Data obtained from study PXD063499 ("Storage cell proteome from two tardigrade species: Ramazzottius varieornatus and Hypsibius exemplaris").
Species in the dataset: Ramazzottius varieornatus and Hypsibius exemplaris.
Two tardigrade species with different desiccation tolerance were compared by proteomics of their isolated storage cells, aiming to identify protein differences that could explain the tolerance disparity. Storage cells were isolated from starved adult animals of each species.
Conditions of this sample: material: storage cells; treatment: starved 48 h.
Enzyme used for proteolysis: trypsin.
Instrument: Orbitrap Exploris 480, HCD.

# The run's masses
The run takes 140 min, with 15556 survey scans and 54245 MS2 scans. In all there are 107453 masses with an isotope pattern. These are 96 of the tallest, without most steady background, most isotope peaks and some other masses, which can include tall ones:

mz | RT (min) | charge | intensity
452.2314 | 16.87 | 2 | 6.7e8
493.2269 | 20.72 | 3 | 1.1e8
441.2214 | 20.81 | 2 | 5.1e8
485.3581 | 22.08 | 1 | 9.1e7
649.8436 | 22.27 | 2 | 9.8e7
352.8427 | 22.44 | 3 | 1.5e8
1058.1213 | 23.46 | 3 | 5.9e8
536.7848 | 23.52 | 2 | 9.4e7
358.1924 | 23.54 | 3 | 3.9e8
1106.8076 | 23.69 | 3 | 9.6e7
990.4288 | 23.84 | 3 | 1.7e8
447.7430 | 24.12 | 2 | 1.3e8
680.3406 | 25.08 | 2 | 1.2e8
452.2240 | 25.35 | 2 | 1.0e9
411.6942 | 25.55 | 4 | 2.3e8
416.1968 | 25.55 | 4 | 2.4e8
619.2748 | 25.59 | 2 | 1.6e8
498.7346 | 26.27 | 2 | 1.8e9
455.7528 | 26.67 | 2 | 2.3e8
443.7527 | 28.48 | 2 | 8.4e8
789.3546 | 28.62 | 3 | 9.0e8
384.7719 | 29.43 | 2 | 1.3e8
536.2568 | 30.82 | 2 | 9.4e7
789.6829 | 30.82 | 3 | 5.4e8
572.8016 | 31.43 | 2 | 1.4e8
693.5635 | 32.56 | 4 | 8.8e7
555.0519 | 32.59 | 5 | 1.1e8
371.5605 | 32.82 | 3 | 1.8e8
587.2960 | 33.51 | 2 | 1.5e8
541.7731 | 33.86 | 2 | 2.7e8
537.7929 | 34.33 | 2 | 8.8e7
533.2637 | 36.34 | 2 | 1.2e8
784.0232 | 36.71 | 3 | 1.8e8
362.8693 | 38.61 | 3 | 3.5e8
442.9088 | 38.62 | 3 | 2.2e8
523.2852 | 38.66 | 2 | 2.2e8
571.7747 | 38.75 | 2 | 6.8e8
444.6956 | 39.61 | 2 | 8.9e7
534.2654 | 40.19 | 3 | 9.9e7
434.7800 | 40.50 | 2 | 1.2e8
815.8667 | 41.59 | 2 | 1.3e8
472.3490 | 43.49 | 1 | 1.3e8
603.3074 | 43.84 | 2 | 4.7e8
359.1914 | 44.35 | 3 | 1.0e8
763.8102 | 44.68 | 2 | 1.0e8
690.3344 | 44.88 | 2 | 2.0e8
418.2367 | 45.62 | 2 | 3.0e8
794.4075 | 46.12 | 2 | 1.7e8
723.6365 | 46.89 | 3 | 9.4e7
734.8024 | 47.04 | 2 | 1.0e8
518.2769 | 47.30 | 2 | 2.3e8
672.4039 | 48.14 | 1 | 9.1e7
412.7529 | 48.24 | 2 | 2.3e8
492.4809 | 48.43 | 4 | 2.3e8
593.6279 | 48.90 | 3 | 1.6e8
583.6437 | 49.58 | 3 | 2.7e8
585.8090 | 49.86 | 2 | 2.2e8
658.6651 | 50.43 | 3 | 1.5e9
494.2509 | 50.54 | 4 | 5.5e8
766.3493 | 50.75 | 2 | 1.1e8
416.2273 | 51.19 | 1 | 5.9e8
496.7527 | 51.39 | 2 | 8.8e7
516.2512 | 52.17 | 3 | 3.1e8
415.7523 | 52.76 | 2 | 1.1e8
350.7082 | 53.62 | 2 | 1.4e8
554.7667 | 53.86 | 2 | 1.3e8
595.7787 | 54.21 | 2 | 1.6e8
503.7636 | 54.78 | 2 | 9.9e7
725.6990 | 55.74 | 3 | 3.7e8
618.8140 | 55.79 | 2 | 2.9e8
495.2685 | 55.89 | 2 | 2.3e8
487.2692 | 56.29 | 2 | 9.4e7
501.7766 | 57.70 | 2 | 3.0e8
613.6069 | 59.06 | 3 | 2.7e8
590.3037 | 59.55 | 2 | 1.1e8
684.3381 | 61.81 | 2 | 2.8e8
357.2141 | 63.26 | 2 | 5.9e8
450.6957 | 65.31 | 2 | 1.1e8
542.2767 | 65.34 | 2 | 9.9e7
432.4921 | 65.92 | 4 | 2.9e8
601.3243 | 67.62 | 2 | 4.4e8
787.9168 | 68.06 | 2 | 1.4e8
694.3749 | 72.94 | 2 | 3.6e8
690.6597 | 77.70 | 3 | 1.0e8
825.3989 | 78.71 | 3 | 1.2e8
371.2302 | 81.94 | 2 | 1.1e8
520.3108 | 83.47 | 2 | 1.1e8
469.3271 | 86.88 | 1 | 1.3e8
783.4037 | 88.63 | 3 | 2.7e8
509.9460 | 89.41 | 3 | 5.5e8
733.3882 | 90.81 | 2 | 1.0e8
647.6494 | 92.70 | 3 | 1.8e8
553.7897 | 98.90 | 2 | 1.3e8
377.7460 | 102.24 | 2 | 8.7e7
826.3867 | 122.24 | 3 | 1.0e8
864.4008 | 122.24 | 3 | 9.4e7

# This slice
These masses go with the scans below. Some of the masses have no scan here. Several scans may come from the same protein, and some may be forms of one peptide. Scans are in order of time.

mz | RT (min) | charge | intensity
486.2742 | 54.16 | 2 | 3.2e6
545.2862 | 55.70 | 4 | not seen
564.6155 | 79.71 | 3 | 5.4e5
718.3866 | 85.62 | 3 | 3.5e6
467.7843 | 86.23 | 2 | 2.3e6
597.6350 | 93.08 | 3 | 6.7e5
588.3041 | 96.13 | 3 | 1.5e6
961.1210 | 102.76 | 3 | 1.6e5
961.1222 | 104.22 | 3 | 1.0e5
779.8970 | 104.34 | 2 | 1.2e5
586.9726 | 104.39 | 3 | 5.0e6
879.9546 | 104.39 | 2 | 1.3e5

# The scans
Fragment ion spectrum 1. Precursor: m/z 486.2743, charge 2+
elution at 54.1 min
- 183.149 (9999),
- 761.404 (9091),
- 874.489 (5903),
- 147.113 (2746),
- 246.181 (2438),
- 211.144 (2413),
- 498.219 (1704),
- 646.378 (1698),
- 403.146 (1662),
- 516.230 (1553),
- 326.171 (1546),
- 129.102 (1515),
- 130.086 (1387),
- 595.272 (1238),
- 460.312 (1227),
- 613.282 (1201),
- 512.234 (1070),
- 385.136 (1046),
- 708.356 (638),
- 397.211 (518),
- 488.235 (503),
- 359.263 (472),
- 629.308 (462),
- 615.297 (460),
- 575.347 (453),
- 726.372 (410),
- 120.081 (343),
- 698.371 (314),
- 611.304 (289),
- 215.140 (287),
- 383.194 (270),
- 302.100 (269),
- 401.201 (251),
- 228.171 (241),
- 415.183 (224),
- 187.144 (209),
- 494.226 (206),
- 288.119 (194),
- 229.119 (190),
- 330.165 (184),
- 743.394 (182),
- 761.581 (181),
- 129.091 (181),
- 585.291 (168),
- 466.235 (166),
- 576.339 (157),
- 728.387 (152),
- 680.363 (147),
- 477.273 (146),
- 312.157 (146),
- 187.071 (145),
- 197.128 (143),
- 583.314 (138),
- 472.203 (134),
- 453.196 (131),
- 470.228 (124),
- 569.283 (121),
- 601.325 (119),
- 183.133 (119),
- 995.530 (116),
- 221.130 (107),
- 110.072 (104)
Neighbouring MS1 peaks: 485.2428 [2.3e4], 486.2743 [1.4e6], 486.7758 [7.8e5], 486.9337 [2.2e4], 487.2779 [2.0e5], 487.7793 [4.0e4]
Peptide candidates:
1. PLDADTIVK | confident
Source protein: transketolase (RvY_05085-1, A0A1D1V0K1)
Annotation:
147.113  y1
246.181  y2
359.263  y3
460.312  y4
646.378  y6
761.404  y7
874.489  y8
211.144  b2
326.171  b3
397.211  b4
512.234  b5
613.282  b6
726.372  b7
129.102  y1-H2O
130.086  y1-NH3
228.171  y2-H2O
743.394  y7-H2O
494.226  b5-H2O
595.272  b6-H2O
708.356  b7-H2O
183.149  a2
585.291  a6
698.371  a7
477.273  precursor-H2O++
187.071  internal-DA
187.144  internal-TI-CO
197.128  internal-TI-H2O
215.140  internal-TI
229.119  internal-LD
288.119  internal-ADT
302.100  internal-DAD
312.157  internal-DTI-H2O
330.165  internal-DTI
401.201  internal-ADTI
403.146  internal-DADT
415.183  internal-LDAD

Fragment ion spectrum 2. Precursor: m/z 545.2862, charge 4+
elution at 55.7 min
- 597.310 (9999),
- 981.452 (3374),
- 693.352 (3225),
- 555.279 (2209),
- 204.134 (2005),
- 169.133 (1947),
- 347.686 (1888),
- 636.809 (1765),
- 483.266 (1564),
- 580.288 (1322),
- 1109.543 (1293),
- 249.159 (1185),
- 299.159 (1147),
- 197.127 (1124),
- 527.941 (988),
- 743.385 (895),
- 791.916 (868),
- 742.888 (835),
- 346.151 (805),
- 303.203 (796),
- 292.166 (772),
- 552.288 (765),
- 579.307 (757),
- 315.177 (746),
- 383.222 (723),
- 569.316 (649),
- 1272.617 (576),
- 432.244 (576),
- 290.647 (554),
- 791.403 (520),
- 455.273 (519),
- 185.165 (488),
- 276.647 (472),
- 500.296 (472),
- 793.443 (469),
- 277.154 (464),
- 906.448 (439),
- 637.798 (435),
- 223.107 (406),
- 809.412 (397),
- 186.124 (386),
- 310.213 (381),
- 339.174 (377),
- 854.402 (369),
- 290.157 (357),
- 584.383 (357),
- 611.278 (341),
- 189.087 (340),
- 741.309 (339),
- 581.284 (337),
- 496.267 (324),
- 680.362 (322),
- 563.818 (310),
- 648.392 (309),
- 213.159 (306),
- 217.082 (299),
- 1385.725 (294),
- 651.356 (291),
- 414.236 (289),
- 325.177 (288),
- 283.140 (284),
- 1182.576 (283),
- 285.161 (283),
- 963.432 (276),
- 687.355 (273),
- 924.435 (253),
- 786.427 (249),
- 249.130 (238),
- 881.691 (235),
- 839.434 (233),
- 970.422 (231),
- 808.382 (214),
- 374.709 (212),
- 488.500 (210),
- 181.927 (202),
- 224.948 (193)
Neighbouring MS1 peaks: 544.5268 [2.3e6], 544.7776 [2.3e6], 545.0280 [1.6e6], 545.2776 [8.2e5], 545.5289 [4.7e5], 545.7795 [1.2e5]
Peptide candidates:
1. TGRPANPVIYKGDETFEVGK | confident
Source protein: transketolase (RvY_05085-1, A0A1D1V0K1)
Annotation:
204.134  y2
303.203  y3
432.244  y4
579.307  y5
290.157  y5++
680.362  y6
809.412  y7
924.435  y8
981.452  y9
1109.543  y10
555.279  y10++
1272.617  y11
636.809  y11++
693.352  y12++
742.888  y13++
791.403  y14++
527.941  y14+++
315.177  b3
483.266  b5
597.310  b6
299.159  b6++
347.686  b7++
793.443  b8
186.124  y2-H2O
414.236  y4-H2O
963.432  y9-H2O
839.434  y15-H2O++
580.288  b6-NH3
290.647  b6-NH3++
339.174  b7-NH3++
455.273  a5
569.316  a6
169.133  internal-PV-CO
185.165  internal-VI-CO
197.127  internal-PV
213.159  internal-VI
249.159  internal-IY-CO
277.154  internal-IY
283.140  internal-PAN
292.166  internal-YK
310.213  internal-PVI
743.385  y13++ iso1

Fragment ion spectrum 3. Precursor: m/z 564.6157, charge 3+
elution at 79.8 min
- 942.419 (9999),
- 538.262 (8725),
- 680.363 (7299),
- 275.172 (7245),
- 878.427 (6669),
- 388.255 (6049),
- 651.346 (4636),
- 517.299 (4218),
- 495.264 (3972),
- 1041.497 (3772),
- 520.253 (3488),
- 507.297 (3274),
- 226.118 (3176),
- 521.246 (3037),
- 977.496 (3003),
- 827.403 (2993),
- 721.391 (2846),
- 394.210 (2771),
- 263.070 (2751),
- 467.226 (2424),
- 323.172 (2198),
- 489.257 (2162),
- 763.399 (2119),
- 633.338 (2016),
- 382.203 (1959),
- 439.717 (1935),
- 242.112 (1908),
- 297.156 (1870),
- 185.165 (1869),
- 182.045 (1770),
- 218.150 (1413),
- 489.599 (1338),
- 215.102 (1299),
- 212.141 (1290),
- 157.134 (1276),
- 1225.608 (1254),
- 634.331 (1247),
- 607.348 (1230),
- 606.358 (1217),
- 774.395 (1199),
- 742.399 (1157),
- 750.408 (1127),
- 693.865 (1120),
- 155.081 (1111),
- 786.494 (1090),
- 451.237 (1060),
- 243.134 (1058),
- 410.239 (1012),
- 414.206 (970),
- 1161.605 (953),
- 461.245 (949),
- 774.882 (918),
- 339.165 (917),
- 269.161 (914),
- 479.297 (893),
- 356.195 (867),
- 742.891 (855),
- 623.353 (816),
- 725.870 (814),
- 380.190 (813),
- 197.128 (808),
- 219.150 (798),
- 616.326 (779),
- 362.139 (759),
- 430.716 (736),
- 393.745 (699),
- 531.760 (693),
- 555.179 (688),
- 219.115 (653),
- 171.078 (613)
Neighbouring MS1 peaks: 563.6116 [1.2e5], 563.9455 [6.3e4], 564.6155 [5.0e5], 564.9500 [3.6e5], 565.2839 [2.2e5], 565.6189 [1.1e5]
Peptide candidates:
1. SGPPQALVDM(ox)YEIGAK | confident
Source protein: transketolase (RvY_05085-1, A0A1D1V0K1)
Annotation:
218.150  y2
275.172  y3
388.255  y4
517.299  y5
680.363  y6
827.403  y7
414.206  y7++
942.419  y8
1041.497  y9
521.246  y9++
1225.608  y11
725.870  y13++
774.395  y14++
242.112  b3
339.165  b4
467.226  b5
538.262  b6
651.346  b7
750.408  b8
763.399  y7-CH4SO
382.203  y7-CH4SO++
878.427  y8-CH4SO
977.496  y9-CH4SO
693.865  y13-CH4SO++
742.399  y14-CH4SO++
520.253  b6-H2O
633.338  b7-H2O
634.331  b7-NH3
623.353  a7
155.081  internal-GP
215.102  internal-VD
226.118  internal-PQ
243.134  internal-EI
263.070  internal-DM(ox)
297.156  internal-PQA
323.172  internal-PPQ
362.139  internal-VDM(ox)
394.210  internal-PPQA
410.239  internal-PQAL
507.297  internal-PPQAL
555.179  internal-DM(ox)YE
606.358  internal-PPQALV

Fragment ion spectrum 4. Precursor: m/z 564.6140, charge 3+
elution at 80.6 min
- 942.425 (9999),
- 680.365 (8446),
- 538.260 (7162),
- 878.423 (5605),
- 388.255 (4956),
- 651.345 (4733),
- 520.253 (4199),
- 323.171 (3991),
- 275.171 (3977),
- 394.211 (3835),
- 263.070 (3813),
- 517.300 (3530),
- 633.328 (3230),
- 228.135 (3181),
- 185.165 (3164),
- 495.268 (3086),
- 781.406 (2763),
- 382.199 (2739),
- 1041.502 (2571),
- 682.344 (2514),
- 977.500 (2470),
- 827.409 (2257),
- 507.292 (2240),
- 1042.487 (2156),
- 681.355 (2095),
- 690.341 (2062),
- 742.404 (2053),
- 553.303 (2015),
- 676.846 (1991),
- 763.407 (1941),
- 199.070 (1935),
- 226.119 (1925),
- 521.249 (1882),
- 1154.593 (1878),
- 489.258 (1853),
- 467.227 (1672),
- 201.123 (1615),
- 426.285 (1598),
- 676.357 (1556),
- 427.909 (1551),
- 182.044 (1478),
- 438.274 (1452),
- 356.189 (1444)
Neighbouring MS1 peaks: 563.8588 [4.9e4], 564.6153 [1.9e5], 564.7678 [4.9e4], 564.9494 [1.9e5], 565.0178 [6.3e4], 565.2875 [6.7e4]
The same precursor as scan 3. Recurring here: that scan's y3, y4, y5, y6, y7, y8, y9 and y9++.
Peptide candidates:
1. SGPPQALVDM(ox)YEIGAK | confident
Source protein: transketolase (RvY_05085-1, A0A1D1V0K1)
Annotation:
275.171  y3
388.255  y4
517.300  y5
680.365  y6
827.409  y7
942.425  y8
1041.502  y9
521.249  y9++
1154.593  y10
467.227  b5
538.260  b6
651.345  b7
201.123  y2-NH3
878.423  y8-CH4SO
977.500  y9-CH4SO
520.253  b6-H2O
633.328  b7-H2O
226.119  internal-PQ
263.070  internal-DM(ox)
323.171  internal-PPQ
394.211  internal-PPQA
507.292  internal-PPQAL

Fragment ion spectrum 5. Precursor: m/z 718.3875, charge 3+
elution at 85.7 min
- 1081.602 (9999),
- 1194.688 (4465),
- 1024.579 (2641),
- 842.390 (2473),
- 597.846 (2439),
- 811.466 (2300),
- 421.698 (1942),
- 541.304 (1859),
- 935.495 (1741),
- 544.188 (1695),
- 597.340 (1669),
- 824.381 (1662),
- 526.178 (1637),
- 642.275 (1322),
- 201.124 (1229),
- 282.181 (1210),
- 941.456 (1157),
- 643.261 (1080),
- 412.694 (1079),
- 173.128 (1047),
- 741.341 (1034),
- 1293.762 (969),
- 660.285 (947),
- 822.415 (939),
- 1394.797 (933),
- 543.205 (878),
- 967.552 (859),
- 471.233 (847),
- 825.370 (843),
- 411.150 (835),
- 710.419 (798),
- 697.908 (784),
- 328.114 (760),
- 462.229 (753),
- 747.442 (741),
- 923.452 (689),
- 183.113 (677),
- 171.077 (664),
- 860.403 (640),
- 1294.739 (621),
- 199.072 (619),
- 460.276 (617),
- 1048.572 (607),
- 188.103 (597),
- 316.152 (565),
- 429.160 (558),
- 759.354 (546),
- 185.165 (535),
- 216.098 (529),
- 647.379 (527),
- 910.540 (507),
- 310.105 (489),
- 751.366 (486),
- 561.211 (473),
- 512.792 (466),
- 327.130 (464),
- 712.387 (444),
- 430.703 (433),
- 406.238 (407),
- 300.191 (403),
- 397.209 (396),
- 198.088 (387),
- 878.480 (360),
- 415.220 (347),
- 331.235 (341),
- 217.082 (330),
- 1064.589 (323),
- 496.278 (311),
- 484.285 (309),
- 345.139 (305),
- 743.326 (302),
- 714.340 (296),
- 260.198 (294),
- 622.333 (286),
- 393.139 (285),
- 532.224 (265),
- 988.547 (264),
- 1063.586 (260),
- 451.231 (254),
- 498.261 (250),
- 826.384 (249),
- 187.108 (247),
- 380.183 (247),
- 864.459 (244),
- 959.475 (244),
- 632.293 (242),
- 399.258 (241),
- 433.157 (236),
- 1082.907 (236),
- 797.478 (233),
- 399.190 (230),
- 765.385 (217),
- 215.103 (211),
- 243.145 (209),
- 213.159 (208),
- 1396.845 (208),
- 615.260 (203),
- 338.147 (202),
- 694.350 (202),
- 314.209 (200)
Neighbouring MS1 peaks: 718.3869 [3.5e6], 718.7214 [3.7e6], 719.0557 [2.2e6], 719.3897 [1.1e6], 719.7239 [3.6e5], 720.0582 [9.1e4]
Peptide candidates:
1. QSETDVVTVIGGGVTLHEAIK | confident
Source protein: transketolase (RvY_05085-1, A0A1D1V0K1)
Annotation:
260.198  y2
331.235  y3
460.276  y4
597.340  y5
710.419  y6
811.466  y7
406.238  y7++
910.540  y8
967.552  y9
484.285  y9++
1024.579  y10
512.792  y10++
1081.602  y11
541.304  y11++
1194.688  y12
597.846  y12++
1293.762  y13
647.379  y13++
1394.797  y14
697.908  y14++
747.442  y15++
216.098  b2
345.139  b3
561.211  b5
660.285  b6
759.354  b7
860.403  b8
959.475  b9
314.209  y3-NH3
1063.586  y11-H2O
1064.589  y11-NH3
198.088  b2-H2O
199.072  b2-NH3
327.130  b3-H2O
328.114  b3-NH3
429.160  b4-NH3
543.205  b5-H2O
544.188  b5-NH3
642.275  b6-H2O
643.261  b6-NH3
741.341  b7-H2O
842.390  b8-H2O
941.456  b9-H2O
188.103  a2
632.293  a6
712.387  precursor-H2O+++
173.128  internal-VT-CO
183.113  internal-VT-H2O
185.165  internal-VI-CO
187.108  internal-DV-CO
201.124  internal-VT
213.159  internal-VI
215.103  internal-DV
217.082  internal-SE
282.181  internal-VVT-H2O
300.191  internal-VVT
316.152  internal-TDV
338.147  internal-HEA
399.258  internal-VVTV
415.220  internal-TDVV
433.157  internal-SETD
451.231  internal-LHEA

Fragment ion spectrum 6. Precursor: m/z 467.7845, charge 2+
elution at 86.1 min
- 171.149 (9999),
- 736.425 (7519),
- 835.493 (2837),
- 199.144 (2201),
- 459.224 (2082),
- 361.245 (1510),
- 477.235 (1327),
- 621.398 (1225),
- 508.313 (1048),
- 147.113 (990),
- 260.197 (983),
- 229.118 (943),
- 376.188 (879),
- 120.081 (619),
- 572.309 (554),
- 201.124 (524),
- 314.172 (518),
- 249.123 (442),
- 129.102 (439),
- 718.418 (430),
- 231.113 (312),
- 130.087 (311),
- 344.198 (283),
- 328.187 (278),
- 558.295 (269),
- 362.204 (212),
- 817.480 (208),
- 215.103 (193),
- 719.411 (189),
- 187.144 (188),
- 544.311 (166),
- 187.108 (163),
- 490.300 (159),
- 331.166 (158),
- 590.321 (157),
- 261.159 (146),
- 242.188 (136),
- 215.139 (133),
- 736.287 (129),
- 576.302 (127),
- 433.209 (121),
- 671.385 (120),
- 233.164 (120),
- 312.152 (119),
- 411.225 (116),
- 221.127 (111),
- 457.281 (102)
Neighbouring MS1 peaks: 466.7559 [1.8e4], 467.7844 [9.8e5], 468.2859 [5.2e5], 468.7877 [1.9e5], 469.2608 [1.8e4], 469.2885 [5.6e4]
Peptide candidates:
1. VVDLFTIK | confident
Source protein: transketolase (RvY_05085-1, A0A1D1V0K1)
Annotation:
147.113  y1
260.197  y2
361.245  y3
508.313  y4
621.398  y5
736.425  y6
835.493  y7
199.144  b2
314.172  b3
129.102  y1-H2O
130.087  y1-NH3
242.188  y2-H2O
490.300  y4-H2O
718.418  y6-H2O
817.480  y7-H2O
171.149  a2
187.108  internal-VD-CO
187.144  internal-TI-CO
201.124  internal-DL-CO
215.103  internal-VD
215.139  internal-TI
221.127  internal-FT-CO
229.118  internal-DL
231.113  internal-FT-H2O
233.164  internal-LF-CO
249.123  internal-FT
261.159  internal-LF
328.187  internal-VDL
376.188  internal-DLF
477.235  internal-DLFT
120.081  imm. F

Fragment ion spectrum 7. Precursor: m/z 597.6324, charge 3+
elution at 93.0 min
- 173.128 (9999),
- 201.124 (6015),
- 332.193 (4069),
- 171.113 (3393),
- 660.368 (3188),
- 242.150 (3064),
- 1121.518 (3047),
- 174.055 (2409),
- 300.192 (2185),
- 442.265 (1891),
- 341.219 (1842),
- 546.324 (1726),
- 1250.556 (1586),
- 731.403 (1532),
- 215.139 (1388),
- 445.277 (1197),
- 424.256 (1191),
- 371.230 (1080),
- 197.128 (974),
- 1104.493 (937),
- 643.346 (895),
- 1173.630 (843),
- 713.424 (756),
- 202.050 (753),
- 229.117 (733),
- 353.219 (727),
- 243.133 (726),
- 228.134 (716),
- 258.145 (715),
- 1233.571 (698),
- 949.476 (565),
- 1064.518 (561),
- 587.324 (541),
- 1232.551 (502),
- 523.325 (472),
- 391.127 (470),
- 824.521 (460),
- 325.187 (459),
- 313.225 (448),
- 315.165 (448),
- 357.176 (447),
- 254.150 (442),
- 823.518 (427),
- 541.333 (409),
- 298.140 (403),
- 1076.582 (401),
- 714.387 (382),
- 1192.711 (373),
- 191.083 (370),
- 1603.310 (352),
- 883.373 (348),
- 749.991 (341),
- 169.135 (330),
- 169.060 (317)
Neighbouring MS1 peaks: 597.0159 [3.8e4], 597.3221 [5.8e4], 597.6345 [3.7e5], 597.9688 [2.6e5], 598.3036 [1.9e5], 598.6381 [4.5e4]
Peptide candidates:
1. SIVAAVEGDW(diox)ANTIGQK | probable
Source protein: transketolase (RvY_05085-1, A0A1D1V0K1)
Annotation:
332.193  y3
445.277  y4
546.324  y5
660.368  y6
731.403  y7
949.476  y8
1121.518  y10
1250.556  y11
201.124  b2
300.192  b3
371.230  b4
442.265  b5
541.333  b6
258.145  y2-NH3
315.165  y3-NH3
643.346  y6-NH3
714.387  y7-NH3
1104.493  y10-NH3
1232.551  y11-H2O
353.219  b4-H2O
424.256  b5-H2O
523.325  b6-H2O
173.128  a2
171.113  internal-VA
197.128  internal-TI-H2O
215.139  internal-TI
229.117  internal-VE
242.150  internal-VAA
341.219  internal-VAAV
357.176  internal-AVEG
391.127  internal-GDW(diox)

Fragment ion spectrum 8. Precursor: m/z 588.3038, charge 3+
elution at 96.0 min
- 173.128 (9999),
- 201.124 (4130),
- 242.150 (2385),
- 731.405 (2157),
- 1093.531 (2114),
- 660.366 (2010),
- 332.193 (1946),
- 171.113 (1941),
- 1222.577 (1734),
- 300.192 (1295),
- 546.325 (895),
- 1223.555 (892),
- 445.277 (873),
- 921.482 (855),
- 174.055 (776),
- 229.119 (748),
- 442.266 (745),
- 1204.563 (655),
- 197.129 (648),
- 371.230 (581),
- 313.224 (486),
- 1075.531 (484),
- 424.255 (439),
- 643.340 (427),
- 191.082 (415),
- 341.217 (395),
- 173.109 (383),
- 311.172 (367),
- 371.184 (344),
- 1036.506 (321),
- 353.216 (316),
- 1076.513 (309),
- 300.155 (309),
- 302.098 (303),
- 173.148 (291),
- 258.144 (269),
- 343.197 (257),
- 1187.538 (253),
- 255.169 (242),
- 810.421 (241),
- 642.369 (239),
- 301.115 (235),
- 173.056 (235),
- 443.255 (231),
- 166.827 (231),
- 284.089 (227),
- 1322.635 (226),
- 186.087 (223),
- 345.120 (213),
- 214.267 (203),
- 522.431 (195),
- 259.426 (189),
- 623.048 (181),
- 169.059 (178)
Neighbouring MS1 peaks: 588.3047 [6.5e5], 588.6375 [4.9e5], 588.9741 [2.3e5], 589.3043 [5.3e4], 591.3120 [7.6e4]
Relative to scan 7, this peptide measures about 27.99 Da lighter. Shared peaks include that scan's b3, b4, b5, y3, y4, y5, y6 and y7. Shifted by that mass: scan 7's y8 to 921.482, y10 to 1093.531, y11 to 1222.577.
Peptide candidates:
1. SIVAAVEGDW(kyn)ANTIGQK | probable
Source protein: transketolase (RvY_05085-1, A0A1D1V0K1)
Annotation:
332.193  y3
445.277  y4
546.325  y5
660.366  y6
731.405  y7
921.482  y8
1036.506  y9
1093.531  y10
1222.577  y11
201.124  b2
300.192  b3
371.230  b4
442.266  b5
258.144  y2-NH3
643.340  y6-NH3
1204.563  y11-H2O
353.216  b4-H2O
424.255  b5-H2O
173.128  a2
171.113  internal-VA
173.056  internal-GD
186.087  internal-AN
229.119  internal-VE
242.150  internal-VAA
284.089  internal-EGD-H2O
300.155  internal-AVE
302.098  internal-EGD
341.217  internal-VAAV

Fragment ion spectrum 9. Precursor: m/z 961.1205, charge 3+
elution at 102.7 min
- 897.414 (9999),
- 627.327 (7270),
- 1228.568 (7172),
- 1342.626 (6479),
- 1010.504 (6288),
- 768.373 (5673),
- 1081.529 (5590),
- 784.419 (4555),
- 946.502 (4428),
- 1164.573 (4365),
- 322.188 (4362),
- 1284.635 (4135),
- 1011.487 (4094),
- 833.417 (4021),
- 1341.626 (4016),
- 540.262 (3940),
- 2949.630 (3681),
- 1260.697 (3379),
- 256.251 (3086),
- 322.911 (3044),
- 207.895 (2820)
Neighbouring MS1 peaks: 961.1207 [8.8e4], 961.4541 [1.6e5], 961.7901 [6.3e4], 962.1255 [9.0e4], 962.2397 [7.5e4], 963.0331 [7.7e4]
Peptide candidates:
1. FVGSHVGVSIGEDGPSQM(ox)ALEDIAM(ox)FR | probable
Source protein: transketolase (RvY_05085-1, A0A1D1V0K1)
Annotation:
322.188  y2
540.262  y4
768.373  y6
897.414  y7
1010.504  y8
1081.529  y9
1228.568  y10
627.327  b6
1284.635  b13
1341.626  b14
833.417  y7-CH4SO
946.502  y8-CH4SO
1164.573  y10-CH4SO
1342.626  b14 iso1

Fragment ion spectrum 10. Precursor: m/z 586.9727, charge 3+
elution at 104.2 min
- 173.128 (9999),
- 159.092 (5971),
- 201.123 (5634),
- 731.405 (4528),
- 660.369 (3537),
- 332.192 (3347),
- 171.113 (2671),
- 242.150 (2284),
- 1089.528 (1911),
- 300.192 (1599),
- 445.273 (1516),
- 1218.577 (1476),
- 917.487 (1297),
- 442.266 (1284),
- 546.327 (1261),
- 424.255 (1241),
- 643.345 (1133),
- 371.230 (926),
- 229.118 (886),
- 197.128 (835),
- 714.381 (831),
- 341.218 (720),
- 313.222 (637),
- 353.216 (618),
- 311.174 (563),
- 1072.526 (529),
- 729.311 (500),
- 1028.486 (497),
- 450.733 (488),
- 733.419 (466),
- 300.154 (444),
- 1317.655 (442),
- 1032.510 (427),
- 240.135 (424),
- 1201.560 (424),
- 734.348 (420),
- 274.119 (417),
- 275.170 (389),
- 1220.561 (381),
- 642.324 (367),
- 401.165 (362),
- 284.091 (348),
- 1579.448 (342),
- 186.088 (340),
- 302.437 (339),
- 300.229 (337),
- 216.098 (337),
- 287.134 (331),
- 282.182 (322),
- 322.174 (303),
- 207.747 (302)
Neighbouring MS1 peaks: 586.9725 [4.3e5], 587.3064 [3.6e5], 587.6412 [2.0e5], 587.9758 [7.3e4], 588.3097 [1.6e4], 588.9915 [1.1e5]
Compared with scan 8, the neutral mass is about 3.99 Da lighter. The peaks in common include scan 8's b3, b4, b5, y3, y4, y5, y6 and y7. Moved by the same mass: scan 8's y8 to 917.487, y9 to 1032.510, y10 to 1089.528, y11 to 1218.577.
Peptide candidates:
1. SIVAAVEGDWANTIGQK | confident
Source protein: transketolase (RvY_05085-1, A0A1D1V0K1)
Annotation:
275.170  y2
332.192  y3
445.273  y4
546.327  y5
660.369  y6
731.405  y7
917.487  y8
1032.510  y9
1089.528  y10
1218.577  y11
1317.655  y12
201.123  b2
300.192  b3
371.230  b4
442.266  b5
643.345  y6-NH3
322.174  y6-NH3++
714.381  y7-NH3
450.733  y8-NH3++
1201.560  y11-NH3
282.182  b3-H2O
353.216  b4-H2O
424.255  b5-H2O
173.128  a2
171.113  internal-VA
186.088  internal-AN
216.098  internal-NT
229.118  internal-VE
242.150  internal-VAA
287.134  internal-ANT
300.154  internal-AVE
341.218  internal-VAAV
401.165  internal-VEGD
159.092  imm. W

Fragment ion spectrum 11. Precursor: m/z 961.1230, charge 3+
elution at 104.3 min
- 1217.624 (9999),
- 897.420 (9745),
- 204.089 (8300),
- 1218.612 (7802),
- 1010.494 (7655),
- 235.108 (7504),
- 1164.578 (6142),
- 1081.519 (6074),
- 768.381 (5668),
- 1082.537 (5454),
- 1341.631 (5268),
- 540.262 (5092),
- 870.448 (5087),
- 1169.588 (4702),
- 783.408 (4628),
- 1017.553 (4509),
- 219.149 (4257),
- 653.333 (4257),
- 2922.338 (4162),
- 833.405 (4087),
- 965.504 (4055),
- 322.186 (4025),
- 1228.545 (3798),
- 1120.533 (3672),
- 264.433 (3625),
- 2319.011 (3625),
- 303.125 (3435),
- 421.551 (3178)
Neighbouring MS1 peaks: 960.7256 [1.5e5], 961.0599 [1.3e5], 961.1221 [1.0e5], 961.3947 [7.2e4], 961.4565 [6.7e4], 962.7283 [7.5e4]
Same precursor as scan 9, but 2 min later. The peaks in common include that scan's b14, y2, y4, y6, y7, y8, y9 and y10.
Peptide candidates:
1. FVGSHVGVSIGEDGPSQM(ox)ALEDIAM(ox)FR | probable
Source protein: transketolase (RvY_05085-1, A0A1D1V0K1)
Annotation:
322.186  y2
540.262  y4
653.333  y5
768.381  y6
897.420  y7
1010.494  y8
1081.519  y9
1228.545  y10
783.408  b8
870.448  b9
1169.588  b12
1341.631  b14
833.405  y7-CH4SO
965.504  b10-H2O
219.149  a2

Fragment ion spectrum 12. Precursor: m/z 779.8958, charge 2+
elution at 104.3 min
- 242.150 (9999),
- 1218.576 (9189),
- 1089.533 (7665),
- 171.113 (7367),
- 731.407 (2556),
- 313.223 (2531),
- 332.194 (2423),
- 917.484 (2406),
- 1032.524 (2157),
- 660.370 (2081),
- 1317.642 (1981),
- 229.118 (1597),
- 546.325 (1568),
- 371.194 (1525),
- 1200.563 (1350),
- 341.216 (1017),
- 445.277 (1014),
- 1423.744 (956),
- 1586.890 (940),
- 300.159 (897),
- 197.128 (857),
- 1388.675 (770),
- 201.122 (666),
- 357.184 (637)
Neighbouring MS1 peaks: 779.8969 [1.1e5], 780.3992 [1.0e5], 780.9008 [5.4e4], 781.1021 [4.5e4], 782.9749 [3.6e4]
Relative to scan 10, the neutral mass is about 200.12 Da lighter. Recurring here: that scan's y4, y5, y6, y7, y8, y10, y11 and y12. Moved by the same mass: that scan's b4 to 171.113 (b2 here), b5 to 242.150 (b3 here).
Peptide candidates:
1. VAAVEGDWANTIGQK | confident
Source protein: transketolase (RvY_05085-1, A0A1D1V0K1)
Annotation:
332.194  y3
445.277  y4
546.325  y5
660.370  y6
731.407  y7
917.484  y8
1089.533  y10
1218.576  y11
1317.642  y12
1388.675  y13
171.113  b2
242.150  b3
341.216  b4
1200.563  y11-H2O
313.223  a4
201.122  internal-VE-CO
229.118  internal-VE
371.194  internal-AAVE

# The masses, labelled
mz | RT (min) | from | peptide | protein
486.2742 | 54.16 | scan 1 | PLDADTIVK | transketolase (A0A1D1V0K1)
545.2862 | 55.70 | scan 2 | TGRPANPVIYKGDETFEVGK | transketolase (A0A1D1V0K1)
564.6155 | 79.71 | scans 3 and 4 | SGPPQALVDM(ox)YEIGAK | transketolase (A0A1D1V0K1)
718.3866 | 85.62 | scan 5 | QSETDVVTVIGGGVTLHEAIK | transketolase (A0A1D1V0K1)
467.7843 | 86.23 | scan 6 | VVDLFTIK | transketolase (A0A1D1V0K1)
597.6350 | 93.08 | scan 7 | SIVAAVEGDW(diox)ANTIGQK | transketolase (A0A1D1V0K1)
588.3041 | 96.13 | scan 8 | SIVAAVEGDW(kyn)ANTIGQK | transketolase (A0A1D1V0K1)
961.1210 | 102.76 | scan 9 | FVGSHVGVSIGEDGPSQM(ox)ALEDIAM(ox)FR | transketolase (A0A1D1V0K1)
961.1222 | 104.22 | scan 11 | FVGSHVGVSIGEDGPSQM(ox)ALEDIAM(ox)FR | transketolase (A0A1D1V0K1)
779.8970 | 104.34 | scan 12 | VAAVEGDWANTIGQK | transketolase (A0A1D1V0K1)
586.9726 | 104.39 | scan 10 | SIVAAVEGDWANTIGQK | transketolase (A0A1D1V0K1)
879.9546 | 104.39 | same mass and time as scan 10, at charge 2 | SIVAAVEGDWANTIGQK | transketolase (A0A1D1V0K1)

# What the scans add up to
- Scans 1, 2, 3, 4, 5, 6, 7, 8, 9, 10, 11 and 12: 8 peptides of transketolase (RvY_05085-1, A0A1D1V0K1). These scans cover residues 423-449, 483-502, 508-528, 542-558 and 606-638 of its 638 residues.